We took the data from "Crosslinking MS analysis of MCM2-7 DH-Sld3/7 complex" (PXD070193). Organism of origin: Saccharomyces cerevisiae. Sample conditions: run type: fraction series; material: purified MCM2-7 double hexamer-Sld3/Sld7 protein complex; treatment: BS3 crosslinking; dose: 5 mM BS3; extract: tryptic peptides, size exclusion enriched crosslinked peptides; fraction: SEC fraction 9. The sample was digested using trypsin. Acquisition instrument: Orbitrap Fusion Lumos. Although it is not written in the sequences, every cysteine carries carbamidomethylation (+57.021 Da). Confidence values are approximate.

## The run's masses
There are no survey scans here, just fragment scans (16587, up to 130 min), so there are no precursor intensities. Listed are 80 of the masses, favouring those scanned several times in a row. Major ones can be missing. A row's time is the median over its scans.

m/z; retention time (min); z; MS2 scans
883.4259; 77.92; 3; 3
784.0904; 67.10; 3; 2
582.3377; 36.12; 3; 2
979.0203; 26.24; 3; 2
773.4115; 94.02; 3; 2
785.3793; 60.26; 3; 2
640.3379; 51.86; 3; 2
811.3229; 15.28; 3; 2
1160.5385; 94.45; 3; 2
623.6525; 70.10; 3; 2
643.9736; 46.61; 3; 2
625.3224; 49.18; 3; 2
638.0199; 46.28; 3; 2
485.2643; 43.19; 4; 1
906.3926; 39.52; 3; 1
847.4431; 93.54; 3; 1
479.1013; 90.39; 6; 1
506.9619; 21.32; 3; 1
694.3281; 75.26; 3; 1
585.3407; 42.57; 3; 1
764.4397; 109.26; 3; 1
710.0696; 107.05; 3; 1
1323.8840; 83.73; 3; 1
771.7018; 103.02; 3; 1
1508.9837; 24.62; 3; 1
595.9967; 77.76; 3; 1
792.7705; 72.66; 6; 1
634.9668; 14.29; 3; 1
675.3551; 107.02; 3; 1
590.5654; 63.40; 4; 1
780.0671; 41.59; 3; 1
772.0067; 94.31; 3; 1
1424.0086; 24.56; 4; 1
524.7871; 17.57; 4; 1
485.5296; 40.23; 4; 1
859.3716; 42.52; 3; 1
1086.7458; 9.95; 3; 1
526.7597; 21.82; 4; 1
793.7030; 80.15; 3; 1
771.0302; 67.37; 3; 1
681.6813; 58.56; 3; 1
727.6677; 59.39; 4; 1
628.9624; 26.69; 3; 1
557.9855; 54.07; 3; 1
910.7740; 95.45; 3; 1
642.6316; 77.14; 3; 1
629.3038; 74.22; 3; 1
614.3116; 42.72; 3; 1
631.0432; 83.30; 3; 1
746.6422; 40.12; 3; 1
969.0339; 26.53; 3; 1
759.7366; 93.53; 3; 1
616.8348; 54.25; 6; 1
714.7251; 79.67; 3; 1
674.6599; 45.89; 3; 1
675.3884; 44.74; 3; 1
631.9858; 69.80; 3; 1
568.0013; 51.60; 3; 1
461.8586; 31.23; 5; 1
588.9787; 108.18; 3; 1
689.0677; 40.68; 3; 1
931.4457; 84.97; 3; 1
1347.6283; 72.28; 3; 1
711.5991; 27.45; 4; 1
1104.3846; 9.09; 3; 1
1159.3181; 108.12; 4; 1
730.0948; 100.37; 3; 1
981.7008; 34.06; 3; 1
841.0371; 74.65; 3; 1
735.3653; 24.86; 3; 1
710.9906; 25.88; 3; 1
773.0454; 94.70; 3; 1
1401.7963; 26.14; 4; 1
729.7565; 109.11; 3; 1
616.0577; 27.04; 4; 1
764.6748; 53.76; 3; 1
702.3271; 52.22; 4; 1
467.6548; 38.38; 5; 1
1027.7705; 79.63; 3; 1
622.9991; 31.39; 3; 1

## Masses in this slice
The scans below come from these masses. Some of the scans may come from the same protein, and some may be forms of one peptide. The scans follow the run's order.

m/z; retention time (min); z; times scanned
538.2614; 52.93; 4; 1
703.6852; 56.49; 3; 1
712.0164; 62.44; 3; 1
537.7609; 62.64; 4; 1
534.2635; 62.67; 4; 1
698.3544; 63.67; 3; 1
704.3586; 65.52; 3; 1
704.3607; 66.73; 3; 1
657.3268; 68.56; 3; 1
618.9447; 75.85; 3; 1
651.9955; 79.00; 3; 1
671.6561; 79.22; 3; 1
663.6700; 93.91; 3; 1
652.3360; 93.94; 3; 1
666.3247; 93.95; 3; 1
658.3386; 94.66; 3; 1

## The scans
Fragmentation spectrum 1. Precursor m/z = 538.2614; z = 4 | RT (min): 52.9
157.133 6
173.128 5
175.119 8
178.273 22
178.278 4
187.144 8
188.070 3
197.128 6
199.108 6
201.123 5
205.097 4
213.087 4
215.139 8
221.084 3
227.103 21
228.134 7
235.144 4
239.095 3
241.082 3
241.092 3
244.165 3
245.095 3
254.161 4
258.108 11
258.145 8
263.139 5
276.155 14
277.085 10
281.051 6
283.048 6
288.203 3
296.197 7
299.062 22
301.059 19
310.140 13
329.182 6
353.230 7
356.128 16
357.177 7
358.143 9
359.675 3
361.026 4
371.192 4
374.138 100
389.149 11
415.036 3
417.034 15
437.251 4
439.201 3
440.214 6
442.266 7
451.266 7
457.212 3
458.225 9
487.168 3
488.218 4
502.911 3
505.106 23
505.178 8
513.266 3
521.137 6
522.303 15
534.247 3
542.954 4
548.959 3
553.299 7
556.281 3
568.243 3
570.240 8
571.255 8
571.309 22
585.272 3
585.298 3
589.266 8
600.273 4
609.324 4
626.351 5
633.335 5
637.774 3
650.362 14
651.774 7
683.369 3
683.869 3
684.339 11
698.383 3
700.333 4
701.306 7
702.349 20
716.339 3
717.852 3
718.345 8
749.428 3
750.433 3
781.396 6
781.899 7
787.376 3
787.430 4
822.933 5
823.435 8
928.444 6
Peaks accounted for: 175.119 [y(1) +R]; 288.203 [y(2) +I]; 451.266 [y(3) +Y]; 522.303 [y(4) +A]; 650.362 [y(5) +Q]; 749.428 [y(6) +V]; 717.852 [y(12)++]; 254.161 [b(2) +RP]; 353.230 [b(3) +V]; 716.339 [b(6) +M(+15.99)SE]; 787.376 [b(7) +A]; 570.240 [b(10)++ +VND(+23.96)]; 651.774 [b(11)++ +Y]; 701.306 [b(12)++ +V]; 633.335 [y(5)-NH3]
Candidates:
* RPVM(+15.99)SEAVNDYVVQAYIR + an aluminium ion in place of three protons (+23.958 Da) (site open) (confidence 40%)
* another sequence or form (confidence 60%)
From: DNA replication licensing factor MCM7 (MCM7, P38132), if the peptide is right

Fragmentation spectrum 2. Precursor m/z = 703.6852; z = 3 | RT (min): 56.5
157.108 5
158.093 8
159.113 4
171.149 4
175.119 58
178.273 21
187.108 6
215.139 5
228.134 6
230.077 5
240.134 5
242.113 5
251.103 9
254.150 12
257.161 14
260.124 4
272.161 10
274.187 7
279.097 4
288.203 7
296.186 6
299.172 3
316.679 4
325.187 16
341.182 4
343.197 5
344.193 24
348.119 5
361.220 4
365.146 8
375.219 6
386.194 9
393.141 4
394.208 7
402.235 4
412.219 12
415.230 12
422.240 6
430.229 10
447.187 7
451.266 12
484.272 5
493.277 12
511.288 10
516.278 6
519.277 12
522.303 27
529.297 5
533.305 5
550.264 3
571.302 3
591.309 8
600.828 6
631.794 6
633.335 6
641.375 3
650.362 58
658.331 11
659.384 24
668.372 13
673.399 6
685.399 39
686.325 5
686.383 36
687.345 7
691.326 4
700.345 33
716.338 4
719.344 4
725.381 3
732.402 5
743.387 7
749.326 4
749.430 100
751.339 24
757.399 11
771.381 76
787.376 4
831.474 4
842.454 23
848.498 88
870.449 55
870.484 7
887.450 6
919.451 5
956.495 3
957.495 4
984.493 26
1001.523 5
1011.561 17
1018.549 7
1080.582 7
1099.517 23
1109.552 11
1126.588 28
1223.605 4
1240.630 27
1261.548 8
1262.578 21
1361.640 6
Peaks accounted for: 175.119 [y(1) +R]; 288.203 [y(2) +I]; 451.266 [y(3) +Y]; 522.303 [y(4) +A]; 650.362 [y(5) +Q]; 749.430 [y(6) +V]; 375.219 [y(6)++]; 848.498 [y(7) +V]; 1011.561 [y(8) +Y]; 1126.588 [y(9) +D]; 1223.605 [y(10) +N(-17.03)]; 716.338 [b(6)]; 787.376 [b(7) +A]; 1261.548 [b(11)]; 157.108 [y(1)-H2O]; 158.093 [y(1)-NH3]; 633.335 [y(5)-NH3]; 732.402 [y(6)-NH3]; 831.474 [y(7)-NH3]; 1109.552 [y(9)-NH3]; 919.451 [y(16)-H2O++]; 299.172 [int(VQA)]
Candidates:
* RPVM(+15.99)SEAVN(-17.03)DYVVQAYIR (confidence 50%)
* another sequence or form (confidence 50%)
From: DNA replication licensing factor MCM7 (MCM7, P38132), if the peptide is right

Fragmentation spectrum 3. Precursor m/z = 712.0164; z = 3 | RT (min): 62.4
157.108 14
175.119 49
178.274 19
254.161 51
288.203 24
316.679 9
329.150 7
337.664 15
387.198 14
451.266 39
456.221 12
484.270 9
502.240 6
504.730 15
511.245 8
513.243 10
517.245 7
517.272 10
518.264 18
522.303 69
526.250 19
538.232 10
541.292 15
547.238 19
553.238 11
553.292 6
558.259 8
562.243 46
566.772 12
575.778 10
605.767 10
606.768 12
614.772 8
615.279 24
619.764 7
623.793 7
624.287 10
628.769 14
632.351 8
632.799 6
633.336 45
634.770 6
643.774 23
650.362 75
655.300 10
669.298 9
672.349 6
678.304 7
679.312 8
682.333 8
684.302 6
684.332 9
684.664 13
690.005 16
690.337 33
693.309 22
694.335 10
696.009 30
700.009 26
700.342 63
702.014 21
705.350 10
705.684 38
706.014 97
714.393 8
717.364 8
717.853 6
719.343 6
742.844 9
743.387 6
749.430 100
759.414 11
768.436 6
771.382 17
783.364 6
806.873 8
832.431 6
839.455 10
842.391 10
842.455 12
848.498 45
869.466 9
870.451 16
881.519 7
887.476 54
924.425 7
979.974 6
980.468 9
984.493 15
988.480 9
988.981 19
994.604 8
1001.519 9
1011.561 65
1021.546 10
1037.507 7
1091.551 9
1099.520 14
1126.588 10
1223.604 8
Peaks accounted for: 175.119 [y(1) +R]; 288.203 [y(2) +I]; 451.266 [y(3) +Y]; 522.303 [y(4) +A]; 650.362 [y(5) +Q]; 749.430 [y(6) +V]; 848.498 [y(7) +V]; 1011.561 [y(8) +Y]; 575.778 [y(9)++ +D(+23.96)]; 632.799 [y(10)++ +N]; 682.333 [y(11)++ +V]; 717.853 [y(12)++ +A]; 254.161 [b(2) +RP]; 484.270 [b(4) +VM]; 700.342 [b(6) +SE]; 771.382 [b(7) +A]; 870.451 [b(8) +V]; 984.493 [b(9) +N]; 562.243 [b(10)++ +D(+23.96)]; 643.774 [b(11)++ +Y]; 693.309 [b(12)++ +V]; 742.844 [b(13)++ +V]; 806.873 [b(14)++ +Q]; 842.391 [b(15)++ +A]; 980.468 [b(17)++ +YI]; 157.108 [y(1)-H2O]; 633.336 [y(5)-NH3]; 566.772 [y(9)-H2O++]; 623.793 [y(10)-H2O++]; 624.287 [y(10)-NH3++]; 553.292 [b(5)-H2O]; 553.238 [b(10)-H2O++]; 634.770 [b(11)-H2O++]; 684.302 [b(12)-H2O++]; 672.349 [a(6)]; 743.387 [a(7)]; 842.455 [a(8)]; 706.014 [parent-H2O+++]; 615.279 [int(PVMSEA)]
Candidates:
* RPVMSEAVNDYVVQAYIR with an aluminium ion in place of three protons (+23.958 Da) (unlocalised) (confidence 90%)
From: DNA replication licensing factor MCM7 (MCM7, P38132)

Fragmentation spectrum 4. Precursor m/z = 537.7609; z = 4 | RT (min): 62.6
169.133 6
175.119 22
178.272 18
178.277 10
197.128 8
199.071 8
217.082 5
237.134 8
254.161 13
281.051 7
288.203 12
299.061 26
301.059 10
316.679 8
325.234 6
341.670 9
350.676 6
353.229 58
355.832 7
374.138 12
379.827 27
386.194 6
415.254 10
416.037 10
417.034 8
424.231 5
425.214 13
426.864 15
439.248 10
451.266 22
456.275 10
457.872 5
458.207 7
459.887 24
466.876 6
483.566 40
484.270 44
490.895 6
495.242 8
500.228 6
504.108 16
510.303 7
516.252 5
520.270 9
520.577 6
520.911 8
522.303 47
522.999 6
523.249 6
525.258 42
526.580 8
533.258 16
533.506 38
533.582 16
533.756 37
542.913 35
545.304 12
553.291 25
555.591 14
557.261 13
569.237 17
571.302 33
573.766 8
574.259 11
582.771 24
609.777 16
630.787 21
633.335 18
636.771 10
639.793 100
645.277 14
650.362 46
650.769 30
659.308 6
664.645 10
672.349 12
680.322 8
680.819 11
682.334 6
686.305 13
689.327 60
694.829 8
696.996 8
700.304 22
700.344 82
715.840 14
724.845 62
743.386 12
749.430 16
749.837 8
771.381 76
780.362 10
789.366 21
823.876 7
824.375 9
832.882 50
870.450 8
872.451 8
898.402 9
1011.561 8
Against scan 3, the neutral mass is about 13.99 Da heavier. Recurring here: that scan's b(8), y(1), y(2), y(3), y(4), y(5), y(6) and y(8). Moved by the same mass, divided by the ion's charge: that scan's b(10)++ to 569.237, b(11)++ to 650.769, b(12)++ to 700.304, b(13)++ to 749.837, y(9)++ to 582.771.
Peaks accounted for: 175.119 [y(1) +R]; 288.203 [y(2) +I]; 451.266 [y(3) +Y]; 522.303 [y(4) +A]; 650.362 [y(5) +Q]; 749.430 [y(6) +V]; 1011.561 [y(8) +YV]; 582.771 [y(9)++ +D(+37.95)]; 639.793 [y(10)++ +N]; 689.327 [y(11)++ +V]; 724.845 [y(12)++ +A]; 789.366 [y(13)++ +E]; 832.882 [y(14)++ +S]; 898.402 [y(15)++ +M]; 254.161 [b(2) +RP]; 353.229 [b(3) +V]; 484.270 [b(4) +M]; 571.302 [b(5) +S]; 700.344 [b(6) +E]; 350.676 [b(6)++]; 771.381 [b(7) +A]; 386.194 [b(7)++]; 870.450 [b(8) +V]; 569.237 [b(10)++ +ND(+37.95)]; 650.769 [b(11)++ +Y]; 700.304 [b(12)++ +V]; 749.837 [b(13)++ +V]; 633.335 [y(5)-NH3]; 573.766 [y(9)-H2O++]; 574.259 [y(9)-NH3++]; 630.787 [y(10)-H2O++]; 680.322 [y(11)-H2O++]; 680.819 [y(11)-NH3++]; 715.840 [y(12)-H2O++]; 780.362 [y(13)-H2O++]; 823.876 [y(14)-H2O++]; 824.375 [y(14)-NH3++]; 237.134 [b(2)-NH3]; 553.291 [b(5)-H2O]; 682.334 [b(6)-H2O]; 341.670 [b(6)-H2O++]; 325.234 [a(3)]; 456.275 [a(4)]; 672.349 [a(6)]; 743.386 [a(7)]; 533.258 [parent-H2O++++]; 533.506 [parent-NH3++++]; 169.133 [int(PV-CO)]; 197.128 [int(PV)]; 199.071 [int(SE-H2O)]; 217.082 [int(SE)]; 533.756 [parent-NH3++++ isotope]
Candidates:
* RPVMSEAVNDYVVQAYIR with a calcium ion in place of two protons (+37.947 Da); the site is not settled (confidence 90%)
From: DNA replication licensing factor MCM7 (MCM7, P38132)

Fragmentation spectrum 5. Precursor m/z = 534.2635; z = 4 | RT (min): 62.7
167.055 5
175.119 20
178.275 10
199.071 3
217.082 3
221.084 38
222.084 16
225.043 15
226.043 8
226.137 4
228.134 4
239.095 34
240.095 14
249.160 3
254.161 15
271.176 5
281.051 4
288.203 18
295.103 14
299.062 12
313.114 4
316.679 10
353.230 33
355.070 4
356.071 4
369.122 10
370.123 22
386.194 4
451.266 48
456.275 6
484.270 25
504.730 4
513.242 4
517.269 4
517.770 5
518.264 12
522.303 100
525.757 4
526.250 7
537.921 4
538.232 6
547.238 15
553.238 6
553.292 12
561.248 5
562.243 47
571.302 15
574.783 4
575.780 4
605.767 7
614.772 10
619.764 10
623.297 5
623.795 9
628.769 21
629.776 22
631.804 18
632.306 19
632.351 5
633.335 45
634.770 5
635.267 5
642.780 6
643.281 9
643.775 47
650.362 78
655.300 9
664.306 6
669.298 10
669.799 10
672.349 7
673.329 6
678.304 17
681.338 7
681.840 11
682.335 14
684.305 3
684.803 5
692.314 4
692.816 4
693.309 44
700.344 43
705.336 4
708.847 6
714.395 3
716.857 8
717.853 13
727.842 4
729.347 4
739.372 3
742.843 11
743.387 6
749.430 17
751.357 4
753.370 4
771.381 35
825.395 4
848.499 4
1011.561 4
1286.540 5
The same neutral mass as scan 3, at another charge and at about the same time. The peaks in common include scan 3's y(4), y(5), y(6), y(7), y(8), y(9)++, y(11)++ and y(12)++.
Peaks accounted for: 175.119 [y(1) +R]; 288.203 [y(2) +I]; 451.266 [y(3) +Y]; 226.137 [y(3)++]; 522.303 [y(4) +A]; 650.362 [y(5) +Q]; 749.430 [y(6) +V]; 848.499 [y(7) +V]; 1011.561 [y(8) +Y]; 575.780 [y(9)++ +D(+23.96)]; 682.335 [y(11)++ +VN]; 717.853 [y(12)++ +A]; 254.161 [b(2) +RP]; 353.230 [b(3) +V]; 484.270 [b(4) +M]; 571.302 [b(5) +S]; 700.344 [b(6) +E]; 771.381 [b(7) +A]; 386.194 [b(7)++]; 562.243 [b(10)++ +VND(+23.96)]; 1286.540 [b(11) +Y]; 643.775 [b(11)++]; 693.309 [b(12)++ +V]; 742.843 [b(13)++ +V]; 271.176 [y(2)-NH3]; 633.335 [y(5)-NH3]; 623.795 [y(10)-H2O++]; 673.329 [y(11)-H2O++]; 708.847 [y(12)-H2O++]; 553.292 [b(5)-H2O]; 753.370 [b(7)-H2O]; 553.238 [b(10)-H2O++]; 634.770 [b(11)-H2O++]; 635.267 [b(11)-NH3++]; 684.305 [b(12)-H2O++]; 456.275 [a(4)]; 672.349 [a(6)]; 743.387 [a(7)]; 199.071 [int(SE-H2O)]; 217.082 [int(SE)]; 228.134 [int(VQ)]; 684.803 [b(12)-H2O++ isotope]
Candidates:
* RPVMSEAVNDYVVQAYIR with an aluminium ion in place of three protons (+23.958 Da) (unlocalised) (confidence 90%)
From: DNA replication licensing factor MCM7 (MCM7, P38132)

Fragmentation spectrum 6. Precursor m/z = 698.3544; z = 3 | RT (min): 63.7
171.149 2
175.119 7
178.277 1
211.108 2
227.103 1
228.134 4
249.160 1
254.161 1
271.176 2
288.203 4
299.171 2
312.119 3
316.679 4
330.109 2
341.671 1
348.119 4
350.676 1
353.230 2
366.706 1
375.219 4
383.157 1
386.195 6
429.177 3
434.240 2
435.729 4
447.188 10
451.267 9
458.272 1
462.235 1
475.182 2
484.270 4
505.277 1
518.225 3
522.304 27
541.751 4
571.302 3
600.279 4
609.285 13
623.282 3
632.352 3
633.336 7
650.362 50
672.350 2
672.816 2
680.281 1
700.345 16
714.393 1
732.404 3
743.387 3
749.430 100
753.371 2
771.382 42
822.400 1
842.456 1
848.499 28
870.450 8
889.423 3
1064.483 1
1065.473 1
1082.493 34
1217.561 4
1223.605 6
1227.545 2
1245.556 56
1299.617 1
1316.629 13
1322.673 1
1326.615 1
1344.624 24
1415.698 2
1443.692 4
Relative to scan 5, this peptide measures about 40.98 Da lighter. The peaks in common include that scan's b(7)++, y(1), y(2), y(3), y(4), y(5), y(6) and y(7). Shifted by that mass, divided by the ion's charge: scan 5's b(10)++ to 541.751, b(11) to 1245.556, b(11)++ to 623.282, b(12)++ to 672.816.
Peaks accounted for: 175.119 [y(1) +R]; 288.203 [y(2) +I]; 451.267 [y(3) +Y]; 522.304 [y(4) +A]; 650.362 [y(5) +Q]; 749.430 [y(6) +V]; 375.219 [y(6)++]; 848.499 [y(7) +V]; 1223.605 [y(10) +N(-17.03)DY]; 1322.673 [y(11) +V]; 254.161 [b(2) +RP]; 353.230 [b(3) +V]; 484.270 [b(4) +M]; 571.302 [b(5) +S]; 700.345 [b(6) +E]; 350.676 [b(6)++]; 771.382 [b(7) +A]; 386.195 [b(7)++]; 870.450 [b(8) +V]; 435.729 [b(8)++]; 1082.493 [b(10) +N(-17.03)D]; 541.751 [b(10)++]; 1245.556 [b(11) +Y]; 623.282 [b(11)++]; 1344.624 [b(12) +V]; 672.816 [b(12)++]; 1443.692 [b(13) +V]; 271.176 [y(2)-NH3]; 434.240 [y(3)-NH3]; 505.277 [y(4)-NH3]; 633.336 [y(5)-NH3]; 732.404 [y(6)-NH3]; 366.706 [y(6)-NH3++]; 341.671 [b(6)-H2O++]; 753.371 [b(7)-H2O]; 1064.483 [b(10)-H2O]; 1065.473 [b(10)-NH3]; 1227.545 [b(11)-H2O]; 1326.615 [b(12)-H2O]; 672.350 [a(6)]; 743.387 [a(7)]; 842.456 [a(8)]; 1217.561 [a(11)]; 1316.629 [a(12)]; 1415.698 [a(13)]; 228.134 [int(VQ)]; 299.171 [int(VQA)]; 312.119 [int(VN(-17.03)D)]; 383.157 [int(AVN(-17.03)D)]; 447.188 [int(VMSE)]; 462.235 [int(VQAY)]; 475.182 [int(VN(-17.03)DY)]
Candidates:
* RPVMSEAVN(-17.03)DYVVQAYIR (confidence 75%)
* another sequence or form (confidence 25%)
From: DNA replication licensing factor MCM7 (MCM7, P38132), if the peptide is right

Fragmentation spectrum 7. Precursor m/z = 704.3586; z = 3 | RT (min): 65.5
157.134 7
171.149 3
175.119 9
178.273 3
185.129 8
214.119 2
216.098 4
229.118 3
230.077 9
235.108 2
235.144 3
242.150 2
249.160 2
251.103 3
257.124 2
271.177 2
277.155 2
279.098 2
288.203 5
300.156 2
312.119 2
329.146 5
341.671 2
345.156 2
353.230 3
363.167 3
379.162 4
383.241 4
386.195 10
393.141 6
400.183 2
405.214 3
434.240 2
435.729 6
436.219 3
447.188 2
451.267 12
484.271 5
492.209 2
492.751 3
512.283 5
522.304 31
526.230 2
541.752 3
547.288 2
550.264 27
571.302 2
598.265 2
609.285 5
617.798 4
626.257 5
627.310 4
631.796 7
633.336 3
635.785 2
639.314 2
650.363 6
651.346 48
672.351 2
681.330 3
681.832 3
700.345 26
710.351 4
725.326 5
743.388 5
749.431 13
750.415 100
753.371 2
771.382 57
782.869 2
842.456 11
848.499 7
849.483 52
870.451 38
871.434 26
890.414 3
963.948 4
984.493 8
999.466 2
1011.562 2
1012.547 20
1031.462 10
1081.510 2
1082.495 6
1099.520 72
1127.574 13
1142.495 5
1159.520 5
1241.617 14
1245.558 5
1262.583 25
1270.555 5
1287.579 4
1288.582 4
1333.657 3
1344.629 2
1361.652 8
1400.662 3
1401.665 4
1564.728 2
Relative to scan 5, this peptide measures about 22.97 Da lighter. Recurring here: that scan's b(5), b(6), b(7), b(7)++, y(1), y(2), y(3) and y(4).
Peaks accounted for: 175.119 [y(1) +R]; 288.203 [y(2) +I]; 451.267 [y(3) +Y]; 522.304 [y(4) +A]; 651.346 [y(5) +Q(+0.98)]; 750.415 [y(6) +V]; 849.483 [y(7) +V]; 1012.547 [y(8) +Y]; 1127.574 [y(9) +D]; 1241.617 [y(10) +N]; 353.230 [b(3) +RPV]; 484.271 [b(4) +M]; 571.302 [b(5) +S]; 700.345 [b(6) +E]; 771.382 [b(7) +A]; 386.195 [b(7)++]; 870.451 [b(8) +V]; 435.729 [b(8)++]; 984.493 [b(9) +N]; 492.751 [b(9)++]; 1099.520 [b(10) +D]; 550.264 [b(10)++]; 1262.583 [b(11) +Y]; 631.796 [b(11)++]; 1361.652 [b(12) +V]; 681.330 [b(12)++]; 271.177 [y(2)-NH3]; 434.240 [y(3)-NH3]; 341.671 [b(6)-H2O++]; 753.371 [b(7)-H2O]; 1081.510 [b(10)-H2O]; 1082.495 [b(10)-NH3]; 541.752 [b(10)-NH3++]; 1245.558 [b(11)-NH3]; 1344.629 [b(12)-NH3]; 672.351 [a(6)]; 743.388 [a(7)]; 842.456 [a(8)]; 1333.657 [a(12)]; 214.119 [int(VN)]; 229.118 [int(VQ(+0.98))]; 230.077 [int(ND)]; 235.108 [int(AY)]; 249.160 [int(YI-CO)]; 251.103 [int(DY-CO)]; 277.155 [int(YI)]; 279.098 [int(DY)]; 300.156 [int(EAV)]; 329.146 [int(VND)]; 393.141 [int(NDY)]; 400.183 [int(AVND)]; 447.188 [int(VMSE)]; 492.209 [int(VNDY)]; 681.832 [b(12)++ isotope]
Candidates:
* RPVMSEAVNDYVVQ(+0.98)AYIR (confidence 99%)
From: DNA replication licensing factor MCM7 (MCM7, P38132)

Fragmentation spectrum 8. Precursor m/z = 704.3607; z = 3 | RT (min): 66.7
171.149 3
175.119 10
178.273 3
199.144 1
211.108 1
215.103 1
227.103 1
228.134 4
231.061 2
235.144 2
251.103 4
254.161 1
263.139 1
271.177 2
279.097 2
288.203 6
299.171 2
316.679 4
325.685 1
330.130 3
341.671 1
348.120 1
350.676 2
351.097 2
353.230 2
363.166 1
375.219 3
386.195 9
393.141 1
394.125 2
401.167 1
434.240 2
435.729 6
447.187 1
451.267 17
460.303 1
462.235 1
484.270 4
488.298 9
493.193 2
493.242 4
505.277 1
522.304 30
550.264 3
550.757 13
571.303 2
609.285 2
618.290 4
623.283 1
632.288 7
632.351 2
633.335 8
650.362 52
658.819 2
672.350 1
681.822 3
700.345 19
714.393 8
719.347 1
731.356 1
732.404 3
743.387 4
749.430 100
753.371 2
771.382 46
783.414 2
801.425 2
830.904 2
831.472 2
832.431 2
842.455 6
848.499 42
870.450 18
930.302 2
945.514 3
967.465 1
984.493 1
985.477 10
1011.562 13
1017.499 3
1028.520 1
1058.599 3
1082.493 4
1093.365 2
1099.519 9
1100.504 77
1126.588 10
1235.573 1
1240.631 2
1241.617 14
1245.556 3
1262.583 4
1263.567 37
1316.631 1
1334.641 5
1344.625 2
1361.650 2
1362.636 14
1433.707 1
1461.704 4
Same precursor as scan 7. A modification may sit on another residue here, which would move the fragments between the two sites. The peaks in common include scan 7's b(7)++, b(8), b(8)++, y(1), y(2), y(3), y(4) and y(10).
Peaks accounted for: 175.119 [y(1) +R]; 288.203 [y(2) +I]; 451.267 [y(3) +Y]; 522.304 [y(4) +A]; 650.362 [y(5) +Q]; 325.685 [y(5)++]; 749.430 [y(6) +V]; 375.219 [y(6)++]; 848.499 [y(7) +V]; 1011.562 [y(8) +Y]; 1126.588 [y(9) +D]; 1241.617 [y(10) +N(+0.98)]; 254.161 [b(2) +RP]; 353.230 [b(3) +V]; 484.270 [b(4) +M]; 571.303 [b(5) +S]; 700.345 [b(6) +E]; 350.676 [b(6)++]; 771.382 [b(7) +A]; 386.195 [b(7)++]; 870.450 [b(8) +V]; 435.729 [b(8)++]; 985.477 [b(9) +N(+0.98)]; 493.242 [b(9)++]; 1100.504 [b(10) +D]; 550.757 [b(10)++]; 1263.567 [b(11) +Y]; 632.288 [b(11)++]; 1362.636 [b(12) +V]; 681.822 [b(12)++]; 1461.704 [b(13) +V]; 731.356 [b(13)++]; 830.904 [b(15)++ +QA]; 271.177 [y(2)-NH3]; 434.240 [y(3)-NH3]; 505.277 [y(4)-NH3]; 633.335 [y(5)-NH3]; 732.404 [y(6)-NH3]; 831.472 [y(7)-NH3]; 341.671 [b(6)-H2O++]; 753.371 [b(7)-H2O]; 967.465 [b(9)-H2O]; 1082.493 [b(10)-H2O]; 1245.556 [b(11)-H2O]; 623.283 [b(11)-H2O++]; 1344.625 [b(12)-H2O]; 672.350 [a(6)]; 743.387 [a(7)]; 842.455 [a(8)]; 1235.573 [a(11)]; 1334.641 [a(12)]; 1433.707 [a(13)]; 171.149 [int(VV-CO)]; 199.144 [int(VV)]; 215.103 [int(VN(+0.98))]; 228.134 [int(VQ)]; 231.061 [int(N(+0.98)D)]; 235.144 [int(YV-CO)]; 251.103 [int(DY-CO)]; 263.139 [int(YV)]; 279.097 [int(DY)]; 299.171 [int(VQA)]; 330.130 [int(VN(+0.98)D)]; 348.120 [int(MSE)]; 363.166 [int(QAY)]; 394.125 [int(N(+0.98)DY)]; 401.167 [int(AVN(+0.98)D)]; 447.187 [int(VMSE)]; 462.235 [int(VQAY)]; 493.193 [int(VN(+0.98)DY)]
Candidates:
* RPVMSEAVN(+0.98)DYVVQAYIR (confidence 99%)
From: DNA replication licensing factor MCM7 (MCM7, P38132)

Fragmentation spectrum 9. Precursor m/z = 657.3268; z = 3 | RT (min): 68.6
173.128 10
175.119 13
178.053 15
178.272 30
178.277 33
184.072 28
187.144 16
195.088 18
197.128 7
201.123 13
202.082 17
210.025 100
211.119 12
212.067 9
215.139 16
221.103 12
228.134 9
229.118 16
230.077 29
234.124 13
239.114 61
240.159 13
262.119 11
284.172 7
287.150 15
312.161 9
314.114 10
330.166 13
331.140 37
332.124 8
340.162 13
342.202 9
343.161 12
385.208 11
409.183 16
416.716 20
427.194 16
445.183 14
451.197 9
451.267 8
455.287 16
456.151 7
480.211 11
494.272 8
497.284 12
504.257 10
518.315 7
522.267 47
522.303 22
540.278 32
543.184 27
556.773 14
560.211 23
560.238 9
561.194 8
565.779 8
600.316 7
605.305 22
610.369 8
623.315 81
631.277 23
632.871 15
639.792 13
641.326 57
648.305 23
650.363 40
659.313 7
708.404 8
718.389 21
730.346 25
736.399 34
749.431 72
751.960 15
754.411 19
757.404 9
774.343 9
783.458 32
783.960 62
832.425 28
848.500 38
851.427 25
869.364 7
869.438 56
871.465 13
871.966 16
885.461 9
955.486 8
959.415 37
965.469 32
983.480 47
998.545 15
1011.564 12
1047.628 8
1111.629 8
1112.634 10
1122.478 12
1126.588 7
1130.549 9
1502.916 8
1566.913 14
Compared with scan 7, the neutral mass is about 141.10 Da lighter. Recurring here: that scan's y(1), y(3) and y(4).
Peaks accounted for: 175.119 [y(1) +R]; 451.267 [y(3) +YI]; 522.303 [y(4) +A]; 650.363 [y(5) +Q]; 749.431 [y(6) +V]; 848.500 [y(7) +V]; 1011.564 [y(8) +Y]; 1126.588 [y(9) +D]; 197.128 [b(2) +PV]; 560.238 [b(5) +M(+15.99)SE]; 631.277 [b(6) +A]; 730.346 [b(7) +V]; 959.415 [b(9) +ND]; 1122.478 [b(10) +Y]
Candidates:
* PVM(+15.99)SEAVNDYVVQAYIR (confidence 99%)
From: DNA replication licensing factor MCM7 (MCM7, P38132)

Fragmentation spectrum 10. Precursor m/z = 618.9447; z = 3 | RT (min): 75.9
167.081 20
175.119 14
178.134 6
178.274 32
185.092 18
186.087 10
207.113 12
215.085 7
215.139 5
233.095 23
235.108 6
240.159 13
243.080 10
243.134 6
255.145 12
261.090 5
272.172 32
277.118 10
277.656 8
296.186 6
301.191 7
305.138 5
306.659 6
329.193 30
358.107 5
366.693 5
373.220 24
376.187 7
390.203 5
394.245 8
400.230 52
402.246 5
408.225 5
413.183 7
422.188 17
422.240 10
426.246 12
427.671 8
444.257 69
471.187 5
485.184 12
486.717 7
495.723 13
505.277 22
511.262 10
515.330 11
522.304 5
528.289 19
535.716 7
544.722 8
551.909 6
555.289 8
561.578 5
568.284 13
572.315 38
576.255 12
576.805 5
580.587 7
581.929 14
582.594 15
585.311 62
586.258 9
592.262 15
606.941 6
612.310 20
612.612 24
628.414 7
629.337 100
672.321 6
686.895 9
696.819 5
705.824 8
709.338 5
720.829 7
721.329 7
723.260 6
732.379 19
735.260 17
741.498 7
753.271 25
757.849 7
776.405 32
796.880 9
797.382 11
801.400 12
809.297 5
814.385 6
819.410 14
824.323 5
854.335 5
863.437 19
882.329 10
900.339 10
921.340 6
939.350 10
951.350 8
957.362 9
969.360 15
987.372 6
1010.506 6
Peaks accounted for: 175.119 [y(1) +R]; 272.172 [y(2) +P]; 373.220 [y(3) +T]; 444.257 [y(4) +A]; 572.315 [y(5) +Q]; 629.337 [y(6) +G]; 776.405 [y(7) +F]; 863.437 [y(8) +S]; 1010.506 [y(9) +F]; 358.107 [b(5)++]; 255.145 [y(2)-NH3]; 426.246 [y(4)-H2O]; 555.289 [y(5)-NH3]; 277.656 [y(5)-H2O++]; 612.310 [y(6)-NH3]; 306.659 [y(6)-NH3++]; 592.262 [b(10)-H3PO4++]
Candidates:
* REM(+15.99)DS(+79.97)KFSFGQATPR as its M+2 isotope (confidence 99%)
From: DNA replication licensing factor MCM7 (MCM7, P38132)

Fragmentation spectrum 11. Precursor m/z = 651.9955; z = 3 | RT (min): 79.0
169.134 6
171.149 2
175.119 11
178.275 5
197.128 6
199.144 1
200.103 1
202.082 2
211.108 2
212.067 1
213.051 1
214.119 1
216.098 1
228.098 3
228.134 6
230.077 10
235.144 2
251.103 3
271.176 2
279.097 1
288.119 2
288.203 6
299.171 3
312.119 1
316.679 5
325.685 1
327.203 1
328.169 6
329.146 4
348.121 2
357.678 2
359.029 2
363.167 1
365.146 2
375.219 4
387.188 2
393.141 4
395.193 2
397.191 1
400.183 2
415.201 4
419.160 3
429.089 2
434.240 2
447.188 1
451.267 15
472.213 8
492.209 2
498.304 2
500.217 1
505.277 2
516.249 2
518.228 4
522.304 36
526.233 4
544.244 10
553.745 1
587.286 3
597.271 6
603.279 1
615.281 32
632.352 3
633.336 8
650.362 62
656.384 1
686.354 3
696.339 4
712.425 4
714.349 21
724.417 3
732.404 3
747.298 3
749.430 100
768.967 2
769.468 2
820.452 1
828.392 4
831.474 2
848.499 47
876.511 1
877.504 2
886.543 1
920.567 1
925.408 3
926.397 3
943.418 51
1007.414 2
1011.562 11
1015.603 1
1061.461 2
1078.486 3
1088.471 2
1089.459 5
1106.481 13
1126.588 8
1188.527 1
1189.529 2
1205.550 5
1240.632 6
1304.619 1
Compared with scan 9, the neutral mass is about 15.99 Da lighter. Shared peaks include that scan's y(1), y(3), y(4), y(5), y(6), y(7), y(8) and y(9). Moved by the same mass: scan 9's b(5) to 544.244, b(6) to 615.281, b(7) to 714.349, b(9) to 943.418, b(10) to 1106.481.
Peaks accounted for: 175.119 [y(1) +R]; 288.203 [y(2) +I]; 451.267 [y(3) +Y]; 522.304 [y(4) +A]; 650.362 [y(5) +Q]; 325.685 [y(5)++]; 749.430 [y(6) +V]; 375.219 [y(6)++]; 848.499 [y(7) +V]; 1011.562 [y(8) +Y]; 1126.588 [y(9) +D]; 1240.632 [y(10) +N]; 197.128 [b(2) +PV]; 328.169 [b(3) +M]; 415.201 [b(4) +S]; 544.244 [b(5) +E]; 615.281 [b(6) +A]; 714.349 [b(7) +V]; 828.392 [b(8) +N]; 943.418 [b(9) +D]; 1106.481 [b(10) +Y]; 1205.550 [b(11) +V]; 1304.619 [b(12) +V]; 271.176 [y(2)-NH3]; 434.240 [y(3)-NH3]; 505.277 [y(4)-NH3]; 633.336 [y(5)-NH3]; 732.404 [y(6)-NH3]; 831.474 [y(7)-NH3]; 397.191 [b(4)-H2O]; 526.233 [b(5)-H2O]; 597.271 [b(6)-H2O]; 696.339 [b(7)-H2O]; 925.408 [b(9)-H2O]; 926.397 [b(9)-NH3]; 1088.471 [b(10)-H2O]; 1089.459 [b(10)-NH3]; 1188.527 [b(11)-NH3]; 169.134 [a(2)]; 516.249 [a(5)]; 587.286 [a(6)]; 686.354 [a(7)]; 1078.486 [a(10)]; 171.149 [int(VV-CO)]; 199.144 [int(VV)]; 200.103 [int(QA)]; 202.082 [int(ND-CO)]; 214.119 [int(VN)]; 228.134 [int(VQ)]; 230.077 [int(ND)]; 251.103 [int(DY-CO)]; 279.097 [int(DY)]; 288.119 [int(SEA)]; 299.171 [int(VQA)]; 327.203 [int(VVQ)]; 329.146 [int(VND)]; 348.121 [int(MSE)]; 363.167 [int(QAY)]; 387.188 [int(SEAV)]; 393.141 [int(NDY)]; 400.183 [int(AVND)]; 419.160 [int(MSEA)]; 447.188 [int(VMSE)]; 492.209 [int(VNDY)]; 1189.529 [b(11)-NH3 isotope]
Candidates:
* PVMSEAVNDYVVQAYIR (confidence 99%)
From: DNA replication licensing factor MCM7 (MCM7, P38132)

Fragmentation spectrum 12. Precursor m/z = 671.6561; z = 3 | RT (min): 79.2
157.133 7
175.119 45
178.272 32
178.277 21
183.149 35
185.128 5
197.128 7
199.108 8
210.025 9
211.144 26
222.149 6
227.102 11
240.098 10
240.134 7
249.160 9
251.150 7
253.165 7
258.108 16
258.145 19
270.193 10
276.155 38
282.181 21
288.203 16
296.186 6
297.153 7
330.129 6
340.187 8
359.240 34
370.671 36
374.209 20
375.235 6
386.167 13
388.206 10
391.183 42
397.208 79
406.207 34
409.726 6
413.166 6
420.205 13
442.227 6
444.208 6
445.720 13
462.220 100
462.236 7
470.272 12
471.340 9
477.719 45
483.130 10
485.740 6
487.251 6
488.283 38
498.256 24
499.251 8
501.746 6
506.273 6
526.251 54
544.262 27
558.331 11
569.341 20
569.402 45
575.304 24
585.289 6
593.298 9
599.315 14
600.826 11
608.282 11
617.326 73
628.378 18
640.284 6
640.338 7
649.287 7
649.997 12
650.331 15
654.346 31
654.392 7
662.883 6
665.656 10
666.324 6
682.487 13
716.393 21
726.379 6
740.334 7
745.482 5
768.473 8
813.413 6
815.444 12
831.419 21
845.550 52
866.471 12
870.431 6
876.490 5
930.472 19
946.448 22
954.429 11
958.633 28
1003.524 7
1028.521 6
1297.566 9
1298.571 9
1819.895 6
Peaks accounted for: 175.119 [y(1) +R]; 288.203 [y(2) +L]; 359.240 [y(3) +A]; 488.283 [y(4) +E]; 617.326 [y(5) +E]; 716.393 [y(6) +V]; 831.419 [y(7) +D]; 946.448 [y(8) +D]; 270.193 [b(2) +LR]; 593.298 [b(5) +LAD(+23.96)]; 297.153 [b(5)++]; 740.334 [b(6) +M(+15.99)]; 370.671 [b(6)++]; 420.205 [b(7)++ +V]; 954.429 [b(8) +D]; 477.719 [b(8)++]; 1297.566 [b(11) +IDD]; 649.287 [b(11)++]; 470.272 [y(4)-H2O]; 599.315 [y(5)-H2O]; 813.413 [y(7)-H2O]; 253.165 [b(2)-NH3]; 640.284 [b(11)-H2O++]; 665.656 [parent-H2O+++]; 330.129 [int(DDV)]; 1298.571 [b(11) isotope]
Candidates:
* LRLADM(+15.99)VDIDDVEEALR, carrying an aluminium ion in place of three protons (+23.958 Da) at an undetermined site (confidence 90%)
From: DNA replication licensing factor MCM7 (MCM7, P38132)

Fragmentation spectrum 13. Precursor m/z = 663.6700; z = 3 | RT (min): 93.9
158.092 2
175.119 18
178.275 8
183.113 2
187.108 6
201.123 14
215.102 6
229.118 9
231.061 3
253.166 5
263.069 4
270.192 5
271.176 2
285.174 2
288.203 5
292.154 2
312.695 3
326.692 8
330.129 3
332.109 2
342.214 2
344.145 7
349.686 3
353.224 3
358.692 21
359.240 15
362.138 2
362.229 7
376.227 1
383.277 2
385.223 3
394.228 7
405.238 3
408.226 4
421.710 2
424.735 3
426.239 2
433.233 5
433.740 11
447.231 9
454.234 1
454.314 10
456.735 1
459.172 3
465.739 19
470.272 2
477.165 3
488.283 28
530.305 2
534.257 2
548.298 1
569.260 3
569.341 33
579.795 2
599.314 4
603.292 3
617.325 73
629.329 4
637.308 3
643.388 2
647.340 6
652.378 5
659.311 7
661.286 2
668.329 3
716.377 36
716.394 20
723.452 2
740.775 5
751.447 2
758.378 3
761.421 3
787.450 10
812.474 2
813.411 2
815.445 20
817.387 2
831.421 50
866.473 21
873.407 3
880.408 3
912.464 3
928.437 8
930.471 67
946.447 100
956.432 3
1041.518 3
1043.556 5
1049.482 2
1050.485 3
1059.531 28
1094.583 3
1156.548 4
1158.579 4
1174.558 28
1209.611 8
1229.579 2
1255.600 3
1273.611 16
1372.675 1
Relative to scan 12, this peptide measures about 23.96 Da lighter. Shared peaks include that scan's y(1), y(2), y(3), y(4), y(5), y(6), y(7) and y(8). Moved by the same mass, divided by the ion's charge: scan 12's b(5) to 569.341, b(5)++ to 285.174, b(6) to 716.377, b(6)++ to 358.692, b(7)++ to 408.226.
Peaks accounted for: 175.119 [y(1) +R]; 288.203 [y(2) +L]; 359.240 [y(3) +A]; 488.283 [y(4) +E]; 617.325 [y(5) +E]; 716.394 [y(6) +V]; 831.421 [y(7) +D]; 946.447 [y(8) +D]; 1059.531 [y(9) +I]; 1174.558 [y(10) +D]; 270.192 [b(2) +LR]; 383.277 [b(3) +L]; 454.314 [b(4) +A]; 569.341 [b(5) +D]; 285.174 [b(5)++]; 716.377 [b(6) +M(+15.99)]; 358.692 [b(6)++]; 815.445 [b(7) +V]; 408.226 [b(7)++]; 930.471 [b(8) +D]; 465.739 [b(8)++]; 1043.556 [b(9) +I]; 1158.579 [b(10) +D]; 579.795 [b(10)++]; 1273.611 [b(11) +D]; 637.308 [b(11)++]; 1372.675 [b(12) +V]; 158.092 [y(1)-NH3]; 271.176 [y(2)-NH3]; 342.214 [y(3)-NH3]; 470.272 [y(4)-H2O]; 599.314 [y(5)-H2O]; 813.411 [y(7)-H2O]; 928.437 [y(8)-H2O]; 1041.518 [y(9)-H2O]; 1156.548 [y(10)-H2O]; 253.166 [b(2)-NH3]; 652.378 [b(6)-CH4SO]; 349.686 [b(6)-H2O++]; 751.447 [b(7)-CH4SO]; 866.473 [b(8)-CH4SO]; 912.464 [b(8)-H2O]; 456.735 [b(8)-H2O++]; 1094.583 [b(10)-CH4SO]; 1209.611 [b(11)-CH4SO]; 1255.600 [b(11)-H2O]; 787.450 [a(7)]; 187.108 [int(VD-CO)]; 201.123 [int(DI-CO)]; 215.102 [int(VD)]; 229.118 [int(DI)]; 231.061 [int(DD)]; 263.069 [int(DM(+15.99))]; 330.129 [int(DDV)]; 344.145 [int(DID)]; 362.138 [int(DM(+15.99)V)]; 459.172 [int(DIDD)]; 477.165 [int(DM(+15.99)VD)]
Candidates:
* LRLADM(+15.99)VDIDDVEEALR (confidence 99%)
From: DNA replication licensing factor MCM7 (MCM7, P38132)

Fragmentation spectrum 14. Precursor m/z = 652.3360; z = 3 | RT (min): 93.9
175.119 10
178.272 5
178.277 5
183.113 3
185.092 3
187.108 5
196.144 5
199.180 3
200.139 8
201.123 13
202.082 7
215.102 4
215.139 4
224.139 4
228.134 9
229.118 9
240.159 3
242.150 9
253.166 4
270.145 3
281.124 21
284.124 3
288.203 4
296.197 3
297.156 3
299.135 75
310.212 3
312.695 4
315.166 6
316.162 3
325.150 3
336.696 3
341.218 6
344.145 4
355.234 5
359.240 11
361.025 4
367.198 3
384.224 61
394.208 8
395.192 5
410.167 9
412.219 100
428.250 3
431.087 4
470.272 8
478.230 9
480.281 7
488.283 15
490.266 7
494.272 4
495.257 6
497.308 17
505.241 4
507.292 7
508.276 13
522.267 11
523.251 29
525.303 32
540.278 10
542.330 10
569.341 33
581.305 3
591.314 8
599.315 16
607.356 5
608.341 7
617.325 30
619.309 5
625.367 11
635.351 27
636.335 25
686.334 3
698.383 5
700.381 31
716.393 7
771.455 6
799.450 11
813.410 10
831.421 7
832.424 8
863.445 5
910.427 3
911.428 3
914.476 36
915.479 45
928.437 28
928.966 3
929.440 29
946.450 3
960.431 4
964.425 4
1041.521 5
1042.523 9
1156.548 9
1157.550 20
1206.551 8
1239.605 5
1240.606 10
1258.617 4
Peaks accounted for: none made
Candidates: no reliable match

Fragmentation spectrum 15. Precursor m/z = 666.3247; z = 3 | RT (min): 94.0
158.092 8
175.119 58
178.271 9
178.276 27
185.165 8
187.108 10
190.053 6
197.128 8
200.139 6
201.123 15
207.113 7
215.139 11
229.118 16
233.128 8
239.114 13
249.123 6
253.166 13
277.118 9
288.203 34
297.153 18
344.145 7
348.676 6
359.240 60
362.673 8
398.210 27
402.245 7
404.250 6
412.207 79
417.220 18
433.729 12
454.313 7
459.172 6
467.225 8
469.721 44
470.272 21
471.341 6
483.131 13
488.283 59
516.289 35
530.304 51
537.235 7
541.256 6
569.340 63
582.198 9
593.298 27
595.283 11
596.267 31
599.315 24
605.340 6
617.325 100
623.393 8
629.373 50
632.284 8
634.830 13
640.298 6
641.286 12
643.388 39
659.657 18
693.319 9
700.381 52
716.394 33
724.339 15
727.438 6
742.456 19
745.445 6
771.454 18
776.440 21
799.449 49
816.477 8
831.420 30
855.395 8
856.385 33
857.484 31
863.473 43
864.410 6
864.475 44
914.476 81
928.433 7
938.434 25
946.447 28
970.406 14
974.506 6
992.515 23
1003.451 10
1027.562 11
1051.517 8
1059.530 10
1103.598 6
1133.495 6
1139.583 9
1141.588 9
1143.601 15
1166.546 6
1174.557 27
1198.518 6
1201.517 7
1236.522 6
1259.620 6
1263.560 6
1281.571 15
Against scan 12, this peptide measures about 15.99 Da lighter. Shared peaks include that scan's y(1), y(2), y(3), y(4), y(5), y(6), y(7) and y(8). Shifted by that mass, divided by the ion's charge: that scan's b(6) to 724.339, b(6)++ to 362.673, b(7)++ to 412.207, b(8) to 938.434, b(8)++ to 469.721.
Peaks accounted for: 175.119 [y(1) +R]; 288.203 [y(2) +L]; 359.240 [y(3) +A]; 488.283 [y(4) +E]; 617.325 [y(5) +E]; 716.394 [y(6) +V]; 831.420 [y(7) +D]; 946.447 [y(8) +D]; 1059.530 [y(9) +I]; 1174.557 [y(10) +D]; 454.313 [b(4)]; 593.298 [b(5) +D(+23.96)]; 297.153 [b(5)++]; 724.339 [b(6) +M]; 362.673 [b(6)++]; 412.207 [b(7)++ +V]; 938.434 [b(8) +D]; 469.721 [b(8)++]; 1051.517 [b(9) +I]; 1166.546 [b(10) +D]; 1281.571 [b(11) +D]; 641.286 [b(11)++]; 158.092 [y(1)-NH3]; 470.272 [y(4)-H2O]; 599.315 [y(5)-H2O]; 928.433 [y(8)-H2O]; 253.166 [b(2)-NH3]; 1263.560 [b(11)-H2O]; 632.284 [b(11)-H2O++]; 201.123 [int(DI-CO)]; 229.118 [int(DI)]; 344.145 [int(DID)]; 459.172 [int(DIDD)]
Candidates:
* LRLADMVDIDDVEEALR plus an aluminium ion in place of three protons (+23.958 Da), site not determined (confidence 90%)
From: DNA replication licensing factor MCM7 (MCM7, P38132)

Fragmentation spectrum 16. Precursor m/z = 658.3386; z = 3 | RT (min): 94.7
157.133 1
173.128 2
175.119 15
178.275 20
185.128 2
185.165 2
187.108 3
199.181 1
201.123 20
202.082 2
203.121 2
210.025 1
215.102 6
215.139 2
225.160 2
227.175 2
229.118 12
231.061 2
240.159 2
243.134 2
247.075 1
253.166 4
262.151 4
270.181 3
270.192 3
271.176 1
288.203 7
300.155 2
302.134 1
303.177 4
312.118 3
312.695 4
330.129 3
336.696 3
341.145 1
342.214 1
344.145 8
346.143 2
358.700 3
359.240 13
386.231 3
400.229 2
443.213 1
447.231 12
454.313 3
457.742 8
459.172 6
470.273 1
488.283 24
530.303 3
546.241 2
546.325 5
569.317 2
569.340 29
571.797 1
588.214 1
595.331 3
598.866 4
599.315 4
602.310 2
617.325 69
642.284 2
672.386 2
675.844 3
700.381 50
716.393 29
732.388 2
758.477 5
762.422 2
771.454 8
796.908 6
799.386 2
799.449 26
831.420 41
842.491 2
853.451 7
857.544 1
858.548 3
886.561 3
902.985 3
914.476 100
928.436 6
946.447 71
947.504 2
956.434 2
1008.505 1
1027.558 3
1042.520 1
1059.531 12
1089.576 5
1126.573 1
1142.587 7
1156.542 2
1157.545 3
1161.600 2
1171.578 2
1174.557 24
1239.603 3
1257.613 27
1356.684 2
Compared with scan 13, this peptide measures about 15.99 Da lighter. Recurring here: scan 13's y(3), y(4), y(5), y(6), y(7), y(8), y(9) and y(10). Shifted by that mass, divided by the ion's charge: scan 13's b(6) to 700.381, b(7) to 799.449, b(7)++ to 400.229, b(8) to 914.476, b(8)++ to 457.742.
Peaks accounted for: 175.119 [y(1) +R]; 288.203 [y(2) +L]; 359.240 [y(3) +A]; 488.283 [y(4) +E]; 617.325 [y(5) +E]; 716.393 [y(6) +V]; 358.700 [y(6)++]; 831.420 [y(7) +D]; 946.447 [y(8) +D]; 1059.531 [y(9) +I]; 1174.557 [y(10) +D]; 270.192 [b(2) +LR]; 454.313 [b(4) +LA]; 569.340 [b(5) +D]; 700.381 [b(6) +M]; 799.449 [b(7) +V]; 400.229 [b(7)++]; 914.476 [b(8) +D]; 457.742 [b(8)++]; 1027.558 [b(9) +I]; 1142.587 [b(10) +D]; 571.797 [b(10)++]; 1257.613 [b(11) +D]; 1356.684 [b(12) +V]; 271.176 [y(2)-NH3]; 342.214 [y(3)-NH3]; 470.273 [y(4)-H2O]; 599.315 [y(5)-H2O]; 928.436 [y(8)-H2O]; 1156.542 [y(10)-H2O]; 253.166 [b(2)-NH3]; 1239.603 [b(11)-H2O]; 672.386 [a(6)]; 771.454 [a(7)]; 157.133 [int(LA-CO)]; 185.128 [int(LA)]; 187.108 [int(VD-CO)]; 201.123 [int(DI-CO)]; 215.102 [int(VD)]; 229.118 [int(DI)]; 231.061 [int(DD)]; 247.075 [int(DM)]; 300.155 [int(LAD)]; 330.129 [int(DDV)]; 344.145 [int(DID)]; 346.143 [int(DMV)]; 443.213 [int(VDID)]; 459.172 [int(DIDD)]; 1157.545 [y(10)-H2O isotope]
Candidates:
* LRLADMVDIDDVEEALR (confidence 99%)
From: DNA replication licensing factor MCM7 (MCM7, P38132)

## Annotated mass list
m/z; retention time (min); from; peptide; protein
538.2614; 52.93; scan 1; RPVM(+15.99)SEAVNDYVVQAYIR and an aluminium ion in place of three protons (+23.958 Da), position not fixed by the fragments (only a guess); MCM7, if the peptide is right
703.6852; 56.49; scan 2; RPVM(+15.99)SEAVN(-17.03)DYVVQAYIR (uncertain); MCM7, if the peptide is right
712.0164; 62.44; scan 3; RPVMSEAVNDYVVQAYIR and an aluminium ion in place of three protons (+23.958 Da), position not fixed by the fragments; MCM7
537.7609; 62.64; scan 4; RPVMSEAVNDYVVQAYIR with a calcium ion in place of two protons (+37.947 Da); the site is not settled; MCM7
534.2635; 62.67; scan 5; RPVMSEAVNDYVVQAYIR + an aluminium ion in place of three protons (+23.958 Da) (site open); MCM7
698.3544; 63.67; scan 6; RPVMSEAVN(-17.03)DYVVQAYIR (uncertain); MCM7, if the peptide is right
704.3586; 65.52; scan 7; RPVMSEAVNDYVVQ(+0.98)AYIR; MCM7
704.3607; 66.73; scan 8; RPVMSEAVN(+0.98)DYVVQAYIR; MCM7
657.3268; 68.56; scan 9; PVM(+15.99)SEAVNDYVVQAYIR; MCM7
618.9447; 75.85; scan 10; REM(+15.99)DS(+79.97)KFSFGQATPR as its M+2 isotope; MCM7
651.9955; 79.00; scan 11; PVMSEAVNDYVVQAYIR; MCM7
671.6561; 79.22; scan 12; LRLADM(+15.99)VDIDDVEEALR and an aluminium ion in place of three protons (+23.958 Da), position not fixed by the fragments; MCM7
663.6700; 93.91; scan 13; LRLADM(+15.99)VDIDDVEEALR; MCM7
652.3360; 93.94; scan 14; unassigned; -
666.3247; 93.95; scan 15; LRLADMVDIDDVEEALR + an aluminium ion in place of three protons (+23.958 Da) (site open); MCM7
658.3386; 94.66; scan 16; LRLADMVDIDDVEEALR; MCM7

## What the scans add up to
- Scans 3, 4, 5, 7, 8, 9, 10, 11, 12, 13, 15 and 16: 4 peptides of DNA replication licensing factor MCM7 (MCM7, P38132). These scans cover residues 649-666, 673-687 and 702-718 of its 845 residues. Scans 1, 2 and 6 may belong here too.